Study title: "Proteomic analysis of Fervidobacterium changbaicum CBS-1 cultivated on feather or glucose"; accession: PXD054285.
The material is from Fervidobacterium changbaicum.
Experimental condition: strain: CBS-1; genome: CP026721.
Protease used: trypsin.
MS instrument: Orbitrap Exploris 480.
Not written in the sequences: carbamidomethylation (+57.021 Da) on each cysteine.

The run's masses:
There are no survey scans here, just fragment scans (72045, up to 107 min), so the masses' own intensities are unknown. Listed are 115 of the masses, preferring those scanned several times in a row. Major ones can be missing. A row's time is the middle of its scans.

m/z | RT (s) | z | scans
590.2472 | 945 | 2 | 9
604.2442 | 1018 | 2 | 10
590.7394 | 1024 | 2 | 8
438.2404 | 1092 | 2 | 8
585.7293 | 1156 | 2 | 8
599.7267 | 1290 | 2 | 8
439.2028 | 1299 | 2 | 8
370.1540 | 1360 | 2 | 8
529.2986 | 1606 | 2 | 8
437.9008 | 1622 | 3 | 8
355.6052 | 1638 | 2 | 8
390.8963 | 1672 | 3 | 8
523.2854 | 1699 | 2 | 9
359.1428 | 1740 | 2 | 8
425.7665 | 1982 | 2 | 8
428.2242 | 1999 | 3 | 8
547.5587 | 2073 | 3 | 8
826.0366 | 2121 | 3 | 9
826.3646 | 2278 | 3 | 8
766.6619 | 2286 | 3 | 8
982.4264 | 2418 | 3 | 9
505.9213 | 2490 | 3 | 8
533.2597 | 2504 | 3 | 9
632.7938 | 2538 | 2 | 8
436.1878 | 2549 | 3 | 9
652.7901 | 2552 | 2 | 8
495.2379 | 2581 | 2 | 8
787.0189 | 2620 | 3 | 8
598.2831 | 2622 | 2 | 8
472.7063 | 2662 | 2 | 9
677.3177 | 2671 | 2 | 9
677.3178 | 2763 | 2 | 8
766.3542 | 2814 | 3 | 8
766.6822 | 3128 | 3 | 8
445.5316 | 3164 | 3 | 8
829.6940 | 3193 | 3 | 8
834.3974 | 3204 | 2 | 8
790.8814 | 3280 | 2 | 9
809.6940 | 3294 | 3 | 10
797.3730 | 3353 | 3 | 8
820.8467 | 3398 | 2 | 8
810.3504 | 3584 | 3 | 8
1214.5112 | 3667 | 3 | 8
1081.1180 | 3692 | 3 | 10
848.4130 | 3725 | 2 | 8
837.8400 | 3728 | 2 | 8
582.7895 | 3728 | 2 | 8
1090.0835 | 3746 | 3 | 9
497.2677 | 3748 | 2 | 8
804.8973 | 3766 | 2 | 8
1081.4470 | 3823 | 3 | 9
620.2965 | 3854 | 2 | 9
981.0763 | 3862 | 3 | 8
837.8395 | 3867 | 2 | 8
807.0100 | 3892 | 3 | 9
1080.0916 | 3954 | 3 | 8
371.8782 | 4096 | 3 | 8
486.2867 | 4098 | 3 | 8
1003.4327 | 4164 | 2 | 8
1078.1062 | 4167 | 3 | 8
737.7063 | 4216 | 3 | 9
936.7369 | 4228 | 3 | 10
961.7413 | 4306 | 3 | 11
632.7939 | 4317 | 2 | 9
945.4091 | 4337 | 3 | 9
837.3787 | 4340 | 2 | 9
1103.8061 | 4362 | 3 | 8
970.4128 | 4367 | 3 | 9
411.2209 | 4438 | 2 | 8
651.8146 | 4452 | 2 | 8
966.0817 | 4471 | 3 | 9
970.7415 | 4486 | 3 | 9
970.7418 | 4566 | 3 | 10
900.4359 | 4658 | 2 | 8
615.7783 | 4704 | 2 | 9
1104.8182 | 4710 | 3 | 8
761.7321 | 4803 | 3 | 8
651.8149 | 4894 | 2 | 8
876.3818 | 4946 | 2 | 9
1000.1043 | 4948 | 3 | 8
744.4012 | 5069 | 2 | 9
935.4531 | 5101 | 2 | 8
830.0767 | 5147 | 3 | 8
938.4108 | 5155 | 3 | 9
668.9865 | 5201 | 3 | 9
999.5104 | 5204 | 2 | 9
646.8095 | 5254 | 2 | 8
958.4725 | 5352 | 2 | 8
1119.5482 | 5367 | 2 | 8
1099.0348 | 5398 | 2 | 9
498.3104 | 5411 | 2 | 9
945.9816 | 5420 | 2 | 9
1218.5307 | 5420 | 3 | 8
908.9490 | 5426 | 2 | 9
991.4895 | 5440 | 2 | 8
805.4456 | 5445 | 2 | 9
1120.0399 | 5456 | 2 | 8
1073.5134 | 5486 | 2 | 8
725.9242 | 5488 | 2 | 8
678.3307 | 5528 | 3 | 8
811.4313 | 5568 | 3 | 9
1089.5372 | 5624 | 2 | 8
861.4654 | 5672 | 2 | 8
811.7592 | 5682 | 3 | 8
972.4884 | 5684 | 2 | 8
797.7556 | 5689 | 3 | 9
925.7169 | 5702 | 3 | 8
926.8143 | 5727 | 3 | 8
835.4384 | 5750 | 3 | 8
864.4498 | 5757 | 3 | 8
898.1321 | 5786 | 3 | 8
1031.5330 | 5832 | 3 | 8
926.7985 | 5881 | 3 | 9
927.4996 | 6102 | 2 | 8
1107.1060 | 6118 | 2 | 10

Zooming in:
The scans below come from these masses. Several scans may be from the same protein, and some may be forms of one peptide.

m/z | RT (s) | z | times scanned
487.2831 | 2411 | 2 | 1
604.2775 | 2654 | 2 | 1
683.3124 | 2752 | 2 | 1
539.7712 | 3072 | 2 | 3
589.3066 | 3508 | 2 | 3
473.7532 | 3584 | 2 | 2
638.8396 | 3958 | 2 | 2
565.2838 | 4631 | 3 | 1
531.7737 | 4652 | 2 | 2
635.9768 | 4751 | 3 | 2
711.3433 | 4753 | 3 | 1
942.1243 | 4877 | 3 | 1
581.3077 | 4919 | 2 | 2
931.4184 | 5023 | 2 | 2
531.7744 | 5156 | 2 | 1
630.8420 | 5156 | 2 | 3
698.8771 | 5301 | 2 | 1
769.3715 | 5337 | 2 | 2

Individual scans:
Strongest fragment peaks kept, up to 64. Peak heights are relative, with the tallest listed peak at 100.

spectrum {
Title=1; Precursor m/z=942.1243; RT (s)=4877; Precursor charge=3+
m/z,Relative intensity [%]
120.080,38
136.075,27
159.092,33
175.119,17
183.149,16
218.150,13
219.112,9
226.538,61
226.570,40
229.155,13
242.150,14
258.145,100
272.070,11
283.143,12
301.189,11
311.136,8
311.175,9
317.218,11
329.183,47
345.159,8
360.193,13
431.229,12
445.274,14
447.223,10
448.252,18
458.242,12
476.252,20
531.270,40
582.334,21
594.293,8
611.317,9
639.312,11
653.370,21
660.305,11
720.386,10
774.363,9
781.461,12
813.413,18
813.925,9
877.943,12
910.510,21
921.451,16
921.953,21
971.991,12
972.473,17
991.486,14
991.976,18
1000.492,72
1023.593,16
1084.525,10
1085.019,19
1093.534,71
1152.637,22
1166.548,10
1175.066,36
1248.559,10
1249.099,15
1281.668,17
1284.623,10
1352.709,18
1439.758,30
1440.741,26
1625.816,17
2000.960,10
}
Ion assignments:
b3	258.145
y18(2+)	1000.492
y19(2+)	1093.534
b4	329.183
imm. F	120.080
y20(2+)	1175.066
imm. W	159.092
y13	1439.758
imm. Y	136.075
y10	1152.637
y16(2+)+i	921.953
y8	910.510
y6	653.370
y5	582.334
b5	476.252
y19-17(2+)	1085.019
y12	1352.709
a5	448.252
y14(2+)	813.413
y18-17(2+)	991.976
y14	1625.816
y11	1281.668
y9	1023.593
y16(2+)	921.451
GLA internal	242.150
y4	445.274
y18-18(2+)	991.486
y2	218.150
b5-18	458.242
y7	781.461
y15(2+)	877.943
FY-28 internal	283.143
y17(2+)	971.991
y3	317.218
a4	301.189
b6	639.312
y20-17(2+)	1166.548
y19-18(2+)	1084.525
y13(2+)	720.386
AF internal	219.112
a6	611.317
b4-18	311.175
FY internal	311.136
Plausible peptides: {"SGLAFYWGTSEWSAEEIEKAHQVAK": "high"}

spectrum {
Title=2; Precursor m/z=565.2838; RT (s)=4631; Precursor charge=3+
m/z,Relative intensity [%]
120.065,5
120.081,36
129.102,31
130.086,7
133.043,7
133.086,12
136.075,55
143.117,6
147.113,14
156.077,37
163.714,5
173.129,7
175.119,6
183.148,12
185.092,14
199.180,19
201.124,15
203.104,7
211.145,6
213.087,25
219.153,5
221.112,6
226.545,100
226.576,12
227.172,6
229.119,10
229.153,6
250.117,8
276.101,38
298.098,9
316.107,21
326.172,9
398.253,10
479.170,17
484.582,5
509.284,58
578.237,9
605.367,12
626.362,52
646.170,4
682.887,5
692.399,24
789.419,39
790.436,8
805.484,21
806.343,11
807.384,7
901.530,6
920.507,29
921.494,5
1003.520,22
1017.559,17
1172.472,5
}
Ion assignments:
imm. Y	136.075
b5	626.362
b6	789.419
y1	156.077
b8	1003.520
y2	316.107
y3	479.170
y6	806.343
b3	398.253
y2-18	298.098
y4	578.237
imm. C(cam)	133.043
Plausible peptides: {"RLQLDYVDIVYCH": "high"}

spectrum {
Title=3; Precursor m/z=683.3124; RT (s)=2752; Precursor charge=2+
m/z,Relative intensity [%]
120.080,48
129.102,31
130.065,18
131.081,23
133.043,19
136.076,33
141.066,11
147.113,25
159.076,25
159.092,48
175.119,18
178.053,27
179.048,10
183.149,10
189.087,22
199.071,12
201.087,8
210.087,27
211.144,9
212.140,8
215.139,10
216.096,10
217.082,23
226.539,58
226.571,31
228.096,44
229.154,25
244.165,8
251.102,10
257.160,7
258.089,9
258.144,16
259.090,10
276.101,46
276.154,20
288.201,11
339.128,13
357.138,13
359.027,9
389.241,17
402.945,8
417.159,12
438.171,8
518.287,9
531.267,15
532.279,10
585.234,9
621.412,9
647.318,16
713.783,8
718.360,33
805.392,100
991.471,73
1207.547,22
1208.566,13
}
Ion assignments:
y7	805.392
y8	991.471
imm. W	159.092
b3-18	228.096
y6	718.360
y1-18	129.102
b2	159.076
y1	147.113
a2	131.081
SE internal	217.082
TS internal	189.087
y10	1207.547
y2	276.154
y3	389.241
y5	647.318
y2-18	258.144
b4-18	357.138
SE-18 internal	199.071
SAEE internal	417.159
b2-18	141.066
EE internal	259.090
AE internal	201.087
Plausible peptides: {"GTSEWSAEEIEK": "high"}

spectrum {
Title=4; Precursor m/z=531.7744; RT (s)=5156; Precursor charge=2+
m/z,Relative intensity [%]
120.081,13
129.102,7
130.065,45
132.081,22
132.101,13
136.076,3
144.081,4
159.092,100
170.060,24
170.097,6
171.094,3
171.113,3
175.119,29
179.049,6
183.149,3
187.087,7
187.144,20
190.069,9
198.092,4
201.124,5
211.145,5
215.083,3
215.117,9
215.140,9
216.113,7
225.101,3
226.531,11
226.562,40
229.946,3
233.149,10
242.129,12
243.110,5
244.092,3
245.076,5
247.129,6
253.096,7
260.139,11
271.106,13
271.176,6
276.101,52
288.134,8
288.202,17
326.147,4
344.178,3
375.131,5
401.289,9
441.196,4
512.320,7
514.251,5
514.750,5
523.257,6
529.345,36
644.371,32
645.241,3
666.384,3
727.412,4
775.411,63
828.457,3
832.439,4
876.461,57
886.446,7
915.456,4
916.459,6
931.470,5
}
Ion assignments:
imm. W	159.092
y6	775.411
y7	876.461
y4	529.345
y5	644.371
y1	175.119
y2	288.202
a2	260.139
y3	401.289
b2	288.134
y4-17	512.320
parent-17(2+)	523.257
y2-17	271.176
MDQ internal	375.131
DQ internal	244.092
Plausible peptides: {"WTMDQILR": "high"}

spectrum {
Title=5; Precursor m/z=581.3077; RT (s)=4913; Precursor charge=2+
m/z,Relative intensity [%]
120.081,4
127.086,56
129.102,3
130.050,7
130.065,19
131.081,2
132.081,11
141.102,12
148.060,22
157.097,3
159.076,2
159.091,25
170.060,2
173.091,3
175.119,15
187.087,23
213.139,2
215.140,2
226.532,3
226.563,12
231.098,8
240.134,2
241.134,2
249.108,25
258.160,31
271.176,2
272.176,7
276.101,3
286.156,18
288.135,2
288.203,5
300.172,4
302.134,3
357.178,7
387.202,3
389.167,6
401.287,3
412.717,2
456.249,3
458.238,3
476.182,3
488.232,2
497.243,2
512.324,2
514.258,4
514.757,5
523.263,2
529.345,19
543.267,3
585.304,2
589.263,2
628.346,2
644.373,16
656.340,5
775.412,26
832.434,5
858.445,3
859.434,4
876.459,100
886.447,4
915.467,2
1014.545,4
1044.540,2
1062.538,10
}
Against scan 4, this peptide measures about 99.07 Da heavier. The peaks in common include that scan's y1, y2, y3, y4, y5, y6 and y7. Shifted by that mass: that scan's b2 to 387.202 (b3 here).
Ion assignments:
y7	876.459
a2	258.160
y6	775.412
imm. W	159.091
y4	529.345
b2	286.156
y5	644.373
y1	175.119
y8	1062.538
DQI internal	357.178
y2	288.203
y7-17	859.434
y7-18	858.445
TMDQ internal	476.182
y3	401.287
b3	387.202
y8-17(2+)	523.263
WT internal	288.135
y2-17	271.176
y4-17	512.324
Plausible peptides: {"VWTMDQILR": "high"}

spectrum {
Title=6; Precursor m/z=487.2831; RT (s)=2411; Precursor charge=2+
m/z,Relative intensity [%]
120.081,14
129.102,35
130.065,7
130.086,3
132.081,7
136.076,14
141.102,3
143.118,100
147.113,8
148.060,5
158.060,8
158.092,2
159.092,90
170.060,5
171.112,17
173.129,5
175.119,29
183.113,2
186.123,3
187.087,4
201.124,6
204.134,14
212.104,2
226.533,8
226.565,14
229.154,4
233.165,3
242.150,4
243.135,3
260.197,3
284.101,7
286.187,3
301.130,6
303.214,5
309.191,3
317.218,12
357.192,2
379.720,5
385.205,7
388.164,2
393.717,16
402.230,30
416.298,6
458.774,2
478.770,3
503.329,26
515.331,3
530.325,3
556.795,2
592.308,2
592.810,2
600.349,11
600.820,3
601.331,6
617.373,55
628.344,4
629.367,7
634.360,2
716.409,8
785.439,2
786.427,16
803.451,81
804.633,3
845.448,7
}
Ion assignments:
a2	143.118
imm. W	159.092
y6	803.451
y5	617.373
y6(2+)	402.230
y1	175.119
y4	503.329
b2	171.112
y6-17(2+)	393.717
y6-17	786.427
y5-17	600.349
y3	416.298
SL internal	201.124
WN internal	301.130
y2	303.214
SL-28 internal	173.129
y2-17	286.187
y5(2+)	309.191
parent-17(2+)	478.770
y6-18	785.439
b3	357.192
y7(2+)	458.774
y1-17	158.092
WNS internal	388.164
SL-18 internal	183.113
Plausible peptides: {"GIWNSLKR": "high"}

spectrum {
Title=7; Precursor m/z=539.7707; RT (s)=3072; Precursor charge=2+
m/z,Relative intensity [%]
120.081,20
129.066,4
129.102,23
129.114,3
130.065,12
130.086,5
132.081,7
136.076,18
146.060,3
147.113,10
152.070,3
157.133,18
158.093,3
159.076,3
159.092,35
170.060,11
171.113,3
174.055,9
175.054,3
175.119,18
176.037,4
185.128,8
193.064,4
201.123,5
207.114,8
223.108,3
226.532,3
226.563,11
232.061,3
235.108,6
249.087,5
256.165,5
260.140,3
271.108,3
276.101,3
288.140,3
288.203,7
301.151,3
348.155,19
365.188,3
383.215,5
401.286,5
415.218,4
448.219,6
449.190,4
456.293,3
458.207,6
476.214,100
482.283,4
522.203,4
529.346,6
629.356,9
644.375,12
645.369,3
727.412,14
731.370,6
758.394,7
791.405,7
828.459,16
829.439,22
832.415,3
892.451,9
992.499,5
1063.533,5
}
Compared with scan 4, the neutral mass is about 15.99 Da heavier. Recurring here: that scan's b2, y1, y2, y3, y4 and y5. Shifted by that mass: that scan's y6 to 791.405, y7 to 892.451.
Ion assignments:
imm. W	159.092
y1	175.119
y7-64	828.459
y6-64	727.412
y5	644.375
y7	892.451
y2	288.203
y6	791.405
y4	529.346
y3	401.286
a2	260.140
imm. R	129.114
y1-17	158.093
b2	288.140
Plausible peptides: {"WTM(+15.99)DQILR": "high"}

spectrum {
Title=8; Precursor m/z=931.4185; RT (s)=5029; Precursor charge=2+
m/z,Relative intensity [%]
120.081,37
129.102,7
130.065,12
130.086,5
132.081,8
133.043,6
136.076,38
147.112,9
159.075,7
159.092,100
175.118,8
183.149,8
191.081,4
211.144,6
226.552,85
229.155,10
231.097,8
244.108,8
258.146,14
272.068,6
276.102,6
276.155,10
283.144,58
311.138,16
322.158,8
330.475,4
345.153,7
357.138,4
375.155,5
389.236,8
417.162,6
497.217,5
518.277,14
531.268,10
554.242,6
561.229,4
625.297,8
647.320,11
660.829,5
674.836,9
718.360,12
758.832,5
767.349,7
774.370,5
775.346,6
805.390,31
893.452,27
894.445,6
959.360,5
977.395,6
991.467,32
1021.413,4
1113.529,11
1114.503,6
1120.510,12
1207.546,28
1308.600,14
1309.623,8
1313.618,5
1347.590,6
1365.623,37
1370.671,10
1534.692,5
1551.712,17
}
Relative to scan 3, this peptide measures about 496.21 Da heavier. Recurring here: that scan's y1, y2, y3, y5, y6, y7, y8 and y10.
Ion assignments:
imm. W	159.092
a2	283.144
imm. Y	136.076
imm. F	120.081
y12	1365.623
y8	991.467
y7	805.390
y10	1207.546
y13	1551.712
b2	311.138
y11	1308.600
y2-18	258.146
y4	518.277
y6	718.360
y9	1120.510
y5	647.320
y2	276.155
y1	147.112
y3	389.236
WG internal	244.108
y1-18	129.102
WGT internal	345.153
GT internal	159.075
y13-18(2+)	767.349
b4	554.242
y12-18	1347.590
SAEE internal	417.162
y1-17	130.086
y13-17	1534.692
b3	497.217
Plausible peptides: {"FYWGTSEWSAEEIEK": "high"}

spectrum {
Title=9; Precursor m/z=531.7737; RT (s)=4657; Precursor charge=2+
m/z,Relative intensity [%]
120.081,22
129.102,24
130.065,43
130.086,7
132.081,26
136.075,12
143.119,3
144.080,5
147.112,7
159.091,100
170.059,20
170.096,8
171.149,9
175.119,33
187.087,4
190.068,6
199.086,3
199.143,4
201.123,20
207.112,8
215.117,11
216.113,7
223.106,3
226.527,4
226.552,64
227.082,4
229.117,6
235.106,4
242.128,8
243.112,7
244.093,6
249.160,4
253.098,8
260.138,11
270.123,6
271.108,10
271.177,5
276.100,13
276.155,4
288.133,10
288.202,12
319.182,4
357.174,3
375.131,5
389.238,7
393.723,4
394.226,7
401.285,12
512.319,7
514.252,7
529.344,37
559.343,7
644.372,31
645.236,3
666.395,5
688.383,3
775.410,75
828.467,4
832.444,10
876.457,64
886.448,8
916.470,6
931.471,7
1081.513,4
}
The same precursor as scan 4, but 8 min earlier. Recurring here: that scan's b2, y1, y2, y3, y4, y5, y6 and y7.
Ion assignments:
imm. W	159.091
y6	775.410
y7	876.457
y4	529.344
y1	175.119
y5	644.372
y3	401.285
y2	288.202
a2	260.138
b2	288.133
y4-17	512.319
b2-18	270.123
DQ internal	244.093
y2-17	271.177
MDQ internal	375.131
b5-17	645.236
DQI internal	357.174
Plausible peptides: {"WTMDQILR": "high"}

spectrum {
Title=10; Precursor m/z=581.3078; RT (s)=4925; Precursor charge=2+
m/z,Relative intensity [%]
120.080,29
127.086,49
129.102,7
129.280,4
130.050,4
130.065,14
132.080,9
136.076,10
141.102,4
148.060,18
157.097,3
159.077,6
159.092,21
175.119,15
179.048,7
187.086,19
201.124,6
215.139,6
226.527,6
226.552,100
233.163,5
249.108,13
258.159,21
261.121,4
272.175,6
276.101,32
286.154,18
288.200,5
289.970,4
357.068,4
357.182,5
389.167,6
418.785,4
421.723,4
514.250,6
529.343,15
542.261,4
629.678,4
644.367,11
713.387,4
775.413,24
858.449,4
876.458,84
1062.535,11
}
Same precursor as scan 5 and at about the same time. Recurring here: scan 5's b2, y1, y2, y4, y5, y6, y7 and y8.
Ion assignments:
y7	876.458
y6	775.413
a2	258.159
imm. W	159.092
b2	286.154
y1	175.119
y4	529.343
y5	644.367
y8	1062.535
y2	288.200
y7-18	858.449
Plausible peptides: {"VWTMDQILR": "high"}

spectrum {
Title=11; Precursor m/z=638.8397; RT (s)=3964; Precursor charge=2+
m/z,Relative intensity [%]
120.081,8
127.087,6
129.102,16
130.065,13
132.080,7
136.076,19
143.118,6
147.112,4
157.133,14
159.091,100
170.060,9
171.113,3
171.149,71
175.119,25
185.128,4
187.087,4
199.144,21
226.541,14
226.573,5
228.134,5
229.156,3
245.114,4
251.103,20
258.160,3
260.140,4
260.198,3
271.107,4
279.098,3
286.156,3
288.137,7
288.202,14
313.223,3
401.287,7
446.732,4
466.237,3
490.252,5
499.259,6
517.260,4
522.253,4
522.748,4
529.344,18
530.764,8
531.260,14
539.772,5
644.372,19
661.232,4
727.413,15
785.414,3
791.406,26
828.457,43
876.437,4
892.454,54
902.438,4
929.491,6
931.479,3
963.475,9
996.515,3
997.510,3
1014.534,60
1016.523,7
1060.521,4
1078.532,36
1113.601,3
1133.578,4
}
Relative to scan 7, this peptide measures about 198.14 Da heavier. Recurring here: scan 7's y1, y2, y3, y4, y5, y6 and y7.
Ion assignments:
imm. W	159.091
a2	171.149
y8-64	1014.534
y7	892.454
y7-64	828.457
y8	1078.532
y6	791.406
y1	175.119
b2	199.144
y5	644.372
y4	529.344
y6-64	727.413
y2	288.202
y8-17(2+)	531.260
y8-18(2+)	530.764
y3	401.287
y8(2+)	539.772
y7(2+)	446.732
y8-18	1060.521
VW-28 internal	258.160
y9-64	1113.601
VW internal	286.156
Plausible peptides: {"VVWTM(+15.99)DQILR": "high"}

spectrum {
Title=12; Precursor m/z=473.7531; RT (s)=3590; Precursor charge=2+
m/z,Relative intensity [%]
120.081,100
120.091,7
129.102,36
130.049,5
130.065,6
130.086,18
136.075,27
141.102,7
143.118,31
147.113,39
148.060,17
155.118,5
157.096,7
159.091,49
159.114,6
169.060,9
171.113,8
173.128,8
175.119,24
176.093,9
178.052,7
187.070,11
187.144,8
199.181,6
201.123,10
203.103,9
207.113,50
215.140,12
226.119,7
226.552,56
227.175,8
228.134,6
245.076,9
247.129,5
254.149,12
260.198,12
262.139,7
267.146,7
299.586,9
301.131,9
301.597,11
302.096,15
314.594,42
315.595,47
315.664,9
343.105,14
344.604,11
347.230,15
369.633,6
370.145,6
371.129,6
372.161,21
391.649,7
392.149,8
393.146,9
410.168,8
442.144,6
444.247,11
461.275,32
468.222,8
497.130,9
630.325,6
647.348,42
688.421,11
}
Ion assignments:
imm. W	159.091
y5	647.348
y1	147.113
y1-18	129.102
y4	461.275
y1-17	130.086
y3	347.230
y2	260.198
y4-17	444.247
b2	187.070
b2-18	169.060
y5-17(2+)	315.664
b4-18	468.222
y5-17	630.325
Plausible peptides: {"EGIWNSLK": "high"}

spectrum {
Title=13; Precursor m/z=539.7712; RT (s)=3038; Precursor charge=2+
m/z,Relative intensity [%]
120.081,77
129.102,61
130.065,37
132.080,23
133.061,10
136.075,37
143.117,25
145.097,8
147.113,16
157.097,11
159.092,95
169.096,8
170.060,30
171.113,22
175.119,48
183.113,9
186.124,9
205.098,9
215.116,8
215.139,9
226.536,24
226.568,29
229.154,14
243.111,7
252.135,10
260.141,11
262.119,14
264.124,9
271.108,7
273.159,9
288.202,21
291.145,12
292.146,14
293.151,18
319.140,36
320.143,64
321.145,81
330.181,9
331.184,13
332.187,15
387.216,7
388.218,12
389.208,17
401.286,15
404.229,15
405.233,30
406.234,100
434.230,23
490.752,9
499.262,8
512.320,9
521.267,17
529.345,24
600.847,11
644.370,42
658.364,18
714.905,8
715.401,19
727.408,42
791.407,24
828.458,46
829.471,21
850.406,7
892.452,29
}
The same precursor as scan 7. Recurring here: that scan's y1, y2, y3, y4, y5, y6 and y7.
Ion assignments:
imm. W	159.092
y1	175.119
y7-64	828.458
y6-64	727.408
y5	644.370
y7	892.452
y6	791.407
y4	529.345
y2	288.202
y3	401.286
a2	260.141
y4-17	512.320
Plausible peptides: {"WTM(+15.99)DQILR": "high"}

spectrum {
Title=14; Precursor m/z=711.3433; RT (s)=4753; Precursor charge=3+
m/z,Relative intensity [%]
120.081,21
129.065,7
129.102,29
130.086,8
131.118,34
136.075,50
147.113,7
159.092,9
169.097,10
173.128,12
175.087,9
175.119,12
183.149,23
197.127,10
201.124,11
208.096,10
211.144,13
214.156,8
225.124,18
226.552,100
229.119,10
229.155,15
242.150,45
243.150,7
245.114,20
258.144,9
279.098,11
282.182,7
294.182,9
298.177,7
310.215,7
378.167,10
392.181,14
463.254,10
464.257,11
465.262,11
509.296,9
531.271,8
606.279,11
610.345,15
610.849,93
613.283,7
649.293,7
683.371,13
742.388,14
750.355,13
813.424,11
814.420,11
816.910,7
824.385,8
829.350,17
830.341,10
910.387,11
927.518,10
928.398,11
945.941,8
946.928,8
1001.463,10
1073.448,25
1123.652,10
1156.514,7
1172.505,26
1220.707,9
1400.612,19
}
Ion assignments:
imm. Y	136.075
b2	242.150
y9	1172.505
y8	1073.448
y2	245.114
y11	1400.612
b2-17	225.124
LDY internal	392.181
y6	750.355
y7	910.387
DYV internal	378.167
y16-17(2+)	1001.463
y15(2+)	945.941
a2	214.156
Plausible peptides: {"LQLDYVDIVYCHRPDPE": "high"}

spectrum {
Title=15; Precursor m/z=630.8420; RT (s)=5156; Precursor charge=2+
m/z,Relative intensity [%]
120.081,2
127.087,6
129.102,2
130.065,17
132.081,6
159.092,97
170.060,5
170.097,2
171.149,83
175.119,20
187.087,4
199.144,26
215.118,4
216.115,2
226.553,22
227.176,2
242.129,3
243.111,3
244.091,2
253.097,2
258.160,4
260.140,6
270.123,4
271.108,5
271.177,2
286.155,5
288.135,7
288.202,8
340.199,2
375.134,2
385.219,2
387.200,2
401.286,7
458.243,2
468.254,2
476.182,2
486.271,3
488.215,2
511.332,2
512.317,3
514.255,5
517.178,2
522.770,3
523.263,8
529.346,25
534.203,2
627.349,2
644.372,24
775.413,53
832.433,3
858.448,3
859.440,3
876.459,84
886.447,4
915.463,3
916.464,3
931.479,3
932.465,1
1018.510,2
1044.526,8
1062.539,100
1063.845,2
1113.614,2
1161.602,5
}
Relative to scan 11, this peptide measures about 16.00 Da lighter. The peaks in common include scan 11's b2, y1, y2, y3, y4 and y5. Shifted by that mass: scan 11's y6 to 775.413, y7 to 876.459, y8 to 1062.539.
Ion assignments:
y8	1062.539
imm. W	159.092
y7	876.459
a2	171.149
y6	775.413
b2	199.144
y4	529.346
y5	644.372
y1	175.119
y8-18	1044.526
y2	288.202
y8-17(2+)	523.263
WT internal	288.135
y3	401.286
WT-28 internal	260.140
y9	1161.602
VW internal	286.155
WT-18 internal	270.123
VW-28 internal	258.160
y4-17	512.317
y7-17	859.440
y8-18(2+)	522.770
y7-18	858.448
b4	486.271
b3	385.219
IL internal	227.176
MDQ internal	375.134
y5-17	627.349
MDQI internal	488.215
TMDQ internal	476.182
y2-17	271.177
WTMD internal	534.203
DQ internal	244.091
VWT internal	387.200
y4-18	511.332
Plausible peptides: {"VVWTMDQILR": "high"}

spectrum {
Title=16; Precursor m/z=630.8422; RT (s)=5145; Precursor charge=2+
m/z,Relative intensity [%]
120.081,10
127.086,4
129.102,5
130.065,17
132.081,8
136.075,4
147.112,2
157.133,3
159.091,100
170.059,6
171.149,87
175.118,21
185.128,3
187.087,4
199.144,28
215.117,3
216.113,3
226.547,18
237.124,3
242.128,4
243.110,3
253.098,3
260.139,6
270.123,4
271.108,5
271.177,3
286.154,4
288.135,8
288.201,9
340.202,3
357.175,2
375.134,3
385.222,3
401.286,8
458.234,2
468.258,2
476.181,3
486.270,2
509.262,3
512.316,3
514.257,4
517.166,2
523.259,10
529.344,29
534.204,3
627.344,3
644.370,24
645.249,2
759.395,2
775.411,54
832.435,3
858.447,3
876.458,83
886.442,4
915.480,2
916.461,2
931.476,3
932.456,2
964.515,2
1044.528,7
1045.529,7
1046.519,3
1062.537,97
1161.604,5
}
Same precursor as scan 15 and at about the same time. Recurring here: scan 15's y2, y3, y4, y5, y6, y7, y8 and y9.
Ion assignments:
imm. W	159.091
y8	1062.537
a2	171.149
y7	876.458
y6	775.411
y4	529.344
b2	199.144
y5	644.370
y1	175.118
y8-17(2+)	523.259
y2	288.201
WT internal	288.135
y3	401.286
y8-18+i	1045.529
y8-18	1044.528
WT-28 internal	260.139
y9	1161.604
VW internal	286.154
WT-18 internal	270.123
y7-18	858.447
TMDQ internal	476.181
b3	385.222
y5-17	627.344
MDQ internal	375.134
y4-17	512.316
y2-17	271.177
DQI internal	357.175
b4-18	468.258
b4	486.270
Plausible peptides: {"VVWTMDQILR": "high"}

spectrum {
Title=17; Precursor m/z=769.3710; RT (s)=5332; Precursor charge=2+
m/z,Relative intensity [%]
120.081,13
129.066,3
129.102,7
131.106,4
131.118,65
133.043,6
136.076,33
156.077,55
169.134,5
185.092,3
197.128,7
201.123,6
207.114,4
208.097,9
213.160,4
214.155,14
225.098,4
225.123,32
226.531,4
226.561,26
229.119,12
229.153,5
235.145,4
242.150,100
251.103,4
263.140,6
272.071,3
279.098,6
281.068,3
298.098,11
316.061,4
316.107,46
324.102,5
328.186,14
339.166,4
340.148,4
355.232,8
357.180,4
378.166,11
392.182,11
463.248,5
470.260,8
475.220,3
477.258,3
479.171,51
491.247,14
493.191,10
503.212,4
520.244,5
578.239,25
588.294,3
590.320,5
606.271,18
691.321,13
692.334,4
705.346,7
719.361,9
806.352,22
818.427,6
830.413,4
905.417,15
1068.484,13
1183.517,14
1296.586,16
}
Compared with scan 2, the neutral mass is about 156.10 Da lighter. Shared peaks include scan 2's y1, y2, y3, y4 and y6. Shifted by that mass: scan 2's b3 to 242.150 (b2 here), b5 to 470.260 (b4 here).
Ion assignments:
b2	242.150
y1	156.077
y3	479.171
y2	316.107
imm. Y	136.076
b2-17	225.123
y4	578.239
y6	806.352
y10	1296.586
y7	905.417
a2	214.155
VDI internal	328.186
y9	1183.517
LDYV internal	491.247
y8	1068.484
y5	691.321
LD internal	229.119
y2-18	298.098
DYV internal	378.166
LDY internal	392.182
DYVD internal	493.191
b3	355.232
b4	470.260
imm. C(cam)	133.043
LD-28 internal	201.123
YV internal	263.140
DY internal	279.098
YC internal	324.102
QLDY internal	520.244
IV internal	213.160
DY-28 internal	251.103
YV-28 internal	235.145
Plausible peptides: {"LQLDYVDIVYCH": "high"}

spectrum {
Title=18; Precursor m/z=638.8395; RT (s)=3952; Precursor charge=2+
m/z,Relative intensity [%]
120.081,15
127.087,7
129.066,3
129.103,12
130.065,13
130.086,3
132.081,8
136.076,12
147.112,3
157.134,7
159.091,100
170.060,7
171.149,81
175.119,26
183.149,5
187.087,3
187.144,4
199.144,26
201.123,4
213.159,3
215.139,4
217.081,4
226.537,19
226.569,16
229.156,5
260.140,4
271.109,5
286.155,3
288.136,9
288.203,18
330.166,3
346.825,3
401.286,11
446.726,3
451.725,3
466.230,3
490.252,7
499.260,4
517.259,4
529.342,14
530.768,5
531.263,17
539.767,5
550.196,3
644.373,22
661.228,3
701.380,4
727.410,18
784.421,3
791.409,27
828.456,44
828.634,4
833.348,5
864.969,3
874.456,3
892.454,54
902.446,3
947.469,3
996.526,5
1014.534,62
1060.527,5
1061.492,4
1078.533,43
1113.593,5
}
Same precursor as scan 11 and at about the same time. Shared peaks include that scan's y3, y4, y5, y6, y7, y7(2+), y8 and y8(2+).
Ion assignments:
imm. W	159.091
a2	171.149
y8-64	1014.534
y7	892.454
y7-64	828.456
y8	1078.533
y6	791.409
y1	175.119
b2	199.144
y5	644.373
y6-64	727.410
y2	288.203
y4	529.342
y3	401.286
WT internal	288.136
y8-18	1060.527
y8-18(2+)	530.768
y8(2+)	539.767
WT-28 internal	260.140
VW internal	286.155
WTM(+15.99)D internal	550.196
y7(2+)	446.726
Plausible peptides: {"VVWTM(+15.99)DQILR": "high"}

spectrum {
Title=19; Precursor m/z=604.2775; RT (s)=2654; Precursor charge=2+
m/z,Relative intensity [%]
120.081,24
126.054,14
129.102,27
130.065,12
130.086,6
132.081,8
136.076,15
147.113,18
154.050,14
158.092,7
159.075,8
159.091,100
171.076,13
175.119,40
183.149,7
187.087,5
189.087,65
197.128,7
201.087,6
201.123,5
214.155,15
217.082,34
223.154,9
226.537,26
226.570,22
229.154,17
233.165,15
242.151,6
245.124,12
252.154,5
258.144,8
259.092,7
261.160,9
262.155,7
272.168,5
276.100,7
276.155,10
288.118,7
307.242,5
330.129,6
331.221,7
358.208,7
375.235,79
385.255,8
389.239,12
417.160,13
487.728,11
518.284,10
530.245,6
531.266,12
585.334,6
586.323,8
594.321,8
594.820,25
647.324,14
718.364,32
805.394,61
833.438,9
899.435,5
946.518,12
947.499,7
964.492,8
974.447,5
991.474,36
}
Against scan 3, this peptide measures about 158.07 Da lighter. Shared peaks include that scan's y1, y2, y3, y5, y6, y7 and y8.
Ion assignments:
imm. W	159.091
a2	189.087
y7	805.394
y8	991.474
b2	217.082
y6	718.364
y1-18	129.102
y1	147.113
y5	647.324
SAEE internal	417.160
y3	389.239
y8-17(2+)	487.728
y4	518.284
y2	276.155
y2-18	258.144
SA internal	159.075
EE internal	259.092
SAE internal	288.118
AEE internal	330.129
y1-17	130.086
AE internal	201.087
y8-17	974.447
Plausible peptides: {"SEWSAEEIEK": "high"}

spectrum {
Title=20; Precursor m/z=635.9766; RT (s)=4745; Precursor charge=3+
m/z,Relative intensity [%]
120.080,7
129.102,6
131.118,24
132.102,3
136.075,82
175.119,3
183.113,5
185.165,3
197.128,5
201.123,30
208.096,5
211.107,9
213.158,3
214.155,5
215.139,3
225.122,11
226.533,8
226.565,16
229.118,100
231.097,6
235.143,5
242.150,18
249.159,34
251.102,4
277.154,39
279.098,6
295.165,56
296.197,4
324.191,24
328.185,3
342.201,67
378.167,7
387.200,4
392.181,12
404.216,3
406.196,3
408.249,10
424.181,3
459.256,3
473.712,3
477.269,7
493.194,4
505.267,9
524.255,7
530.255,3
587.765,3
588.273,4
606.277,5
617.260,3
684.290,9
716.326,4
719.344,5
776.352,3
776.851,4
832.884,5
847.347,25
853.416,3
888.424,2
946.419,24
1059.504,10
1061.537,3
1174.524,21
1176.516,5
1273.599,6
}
Relative to scan 14, the neutral mass is about 226.10 Da lighter. The peaks in common include that scan's b2. Moved by the same mass: that scan's y6 to 524.255 (y4 here), y7 to 684.290 (y5 here), y8 to 847.347 (y6 here), y9 to 946.419 (y7 here), y11 to 1174.524 (y9 here).
Ion assignments:
imm. Y	136.075
y6	847.347
y7	946.419
y9	1174.524
b2	242.150
LDY internal	392.181
b2-17	225.122
y8	1059.504
y5	684.290
y4	524.255
DYV internal	378.167
y10	1273.599
y2	231.097
y13(2+)	832.884
a2	214.155
DYVD internal	493.194
y3	387.200
y12(2+)+i	776.851
y6(2+)	424.181
y9(2+)	587.765
y8(2+)	530.255
y12(2+)	776.352
VDI internal	328.185
y7(2+)	473.712
YCHR internal	617.260
Plausible peptides: {"LQLDYVDIVYCHRPD": "high"}

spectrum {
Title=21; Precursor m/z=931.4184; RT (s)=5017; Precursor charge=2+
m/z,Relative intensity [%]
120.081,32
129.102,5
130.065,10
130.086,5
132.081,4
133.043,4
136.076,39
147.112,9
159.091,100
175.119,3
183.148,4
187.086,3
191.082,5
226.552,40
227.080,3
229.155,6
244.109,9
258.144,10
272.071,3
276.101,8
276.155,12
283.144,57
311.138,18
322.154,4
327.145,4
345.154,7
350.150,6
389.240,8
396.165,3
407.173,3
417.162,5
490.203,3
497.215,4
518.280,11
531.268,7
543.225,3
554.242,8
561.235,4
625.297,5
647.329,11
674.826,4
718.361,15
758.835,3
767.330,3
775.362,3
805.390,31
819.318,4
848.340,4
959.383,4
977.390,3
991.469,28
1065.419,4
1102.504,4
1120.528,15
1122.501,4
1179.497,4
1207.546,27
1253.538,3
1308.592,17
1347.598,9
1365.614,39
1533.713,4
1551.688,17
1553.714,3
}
Same precursor as scan 8 and at about the same time. Shared peaks include that scan's y6, y7, y8, y9, y10, y11, y12 and y13.
Ion assignments:
imm. W	159.091
a2	283.144
imm. Y	136.076
y12	1365.614
imm. F	120.081
y7	805.390
y8	991.469
y10	1207.546
b2	311.138
y13	1551.688
y11	1308.592
y6	718.361
y9	1120.528
y2	276.155
y4	518.280
y5	647.329
y2-18	258.144
y1	147.112
WG internal	244.109
y12-18	1347.598
b4	554.242
y3	389.240
WGT internal	345.154
YW internal	350.150
y1-18	129.102
SAEE internal	417.162
y1-17	130.086
WGT-18 internal	327.145
YW-28 internal	322.154
y9-18	1102.504
b3	497.215
YWG internal	407.173
Plausible peptides: {"FYWGTSEWSAEEIEK": "high"}

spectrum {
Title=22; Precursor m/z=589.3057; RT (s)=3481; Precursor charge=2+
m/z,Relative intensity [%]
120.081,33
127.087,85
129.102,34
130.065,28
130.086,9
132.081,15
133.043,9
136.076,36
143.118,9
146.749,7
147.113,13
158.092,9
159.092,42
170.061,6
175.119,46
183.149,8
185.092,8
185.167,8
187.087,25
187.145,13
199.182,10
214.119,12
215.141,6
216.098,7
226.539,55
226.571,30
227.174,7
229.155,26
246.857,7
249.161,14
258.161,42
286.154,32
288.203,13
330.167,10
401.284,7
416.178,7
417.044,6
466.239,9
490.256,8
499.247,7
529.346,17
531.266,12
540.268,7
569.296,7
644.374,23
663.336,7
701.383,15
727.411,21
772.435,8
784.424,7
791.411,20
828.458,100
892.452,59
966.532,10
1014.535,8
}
Relative to scan 10, the neutral mass is about 16.00 Da heavier. Recurring here: that scan's b2, y1, y2, y4 and y5. Moved by the same mass: scan 10's y6 to 791.411, y7 to 892.452.
Ion assignments:
y7-64	828.458
y7	892.452
y1	175.119
a2	258.161
imm. W	159.092
b2	286.154
y5	644.374
y6-64	727.411
y6	791.411
y4	529.346
y2	288.203
y8-17(2+)	531.266
y1-17	158.092
y8-64	1014.535
y3	401.284
Plausible peptides: {"VWTM(+15.99)DQILR": "high"}

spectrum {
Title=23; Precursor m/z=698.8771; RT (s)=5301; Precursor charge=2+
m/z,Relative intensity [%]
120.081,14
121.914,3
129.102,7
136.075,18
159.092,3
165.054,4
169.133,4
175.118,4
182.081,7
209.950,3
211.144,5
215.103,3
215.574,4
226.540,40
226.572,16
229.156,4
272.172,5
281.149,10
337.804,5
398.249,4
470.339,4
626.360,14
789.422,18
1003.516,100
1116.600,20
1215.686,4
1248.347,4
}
Relative to scan 2, this peptide measures about 297.09 Da lighter. Recurring here: that scan's b3, b5, b6 and b8. Moved by the same mass: scan 2's y3 to 182.081 (y1 here), y4 to 281.149 (y2 here).
Ion assignments:
b8	1003.516
b9	1116.600
b6	789.422
imm. Y	136.075
b5	626.360
y2	281.149
y1	182.081
b3	398.249
VD internal	215.103
Plausible peptides: {"RLQLDYVDIVY": "high"}

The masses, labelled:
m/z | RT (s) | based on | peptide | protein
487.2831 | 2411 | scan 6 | GIWNSLKR | Aldo/keto reductase (A0ABX5QQV1)
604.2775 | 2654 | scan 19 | SEWSAEEIEK | Aldo/keto reductase (A0ABX5QQV1)
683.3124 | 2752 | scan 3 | GTSEWSAEEIEK | Aldo/keto reductase (A0ABX5QQV1)
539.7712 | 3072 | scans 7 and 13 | WTM(+15.99)DQILR | Aldo/keto reductase (A0ABX5QQV1)
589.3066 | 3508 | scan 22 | VWTM(+15.99)DQILR | Aldo/keto reductase (A0ABX5QQV1)
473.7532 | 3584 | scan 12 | EGIWNSLK | Aldo/keto reductase (A0ABX5QQV1)
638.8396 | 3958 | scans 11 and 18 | VVWTM(+15.99)DQILR | Aldo/keto reductase (A0ABX5QQV1)
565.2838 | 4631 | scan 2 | RLQLDYVDIVYCH | Aldo/keto reductase (A0ABX5QQV1)
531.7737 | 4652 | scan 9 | WTMDQILR | Aldo/keto reductase (A0ABX5QQV1)
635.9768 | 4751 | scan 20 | LQLDYVDIVYCHRPD | Aldo/keto reductase (A0ABX5QQV1)
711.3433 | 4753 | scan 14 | LQLDYVDIVYCHRPDPE | Aldo/keto reductase (A0ABX5QQV1)
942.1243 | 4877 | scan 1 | SGLAFYWGTSEWSAEEIEKAHQVAK | Aldo/keto reductase (A0ABX5QQV1)
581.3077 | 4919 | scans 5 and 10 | VWTMDQILR | Aldo/keto reductase (A0ABX5QQV1)
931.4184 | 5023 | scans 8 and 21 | FYWGTSEWSAEEIEK | Aldo/keto reductase (A0ABX5QQV1)
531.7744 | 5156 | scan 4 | WTMDQILR | Aldo/keto reductase (A0ABX5QQV1)
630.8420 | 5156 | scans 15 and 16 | VVWTMDQILR | Aldo/keto reductase (A0ABX5QQV1)
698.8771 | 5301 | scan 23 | RLQLDYVDIVY | Aldo/keto reductase (A0ABX5QQV1)
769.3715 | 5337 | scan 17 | LQLDYVDIVYCH | Aldo/keto reductase (A0ABX5QQV1)

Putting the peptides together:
- Scans 1, 2, 3, 4, 5, 6, 7, 8, 9, 10, 11, 12, 13, 14, 15, 16, 17, 18, 19, 20, 21, 22 and 23: 14 peptides of Aldo/keto reductase (CBS1_02535, A0ABX5QQV1). These scans cover residues 100-125 and 131-165 of its 317 residues.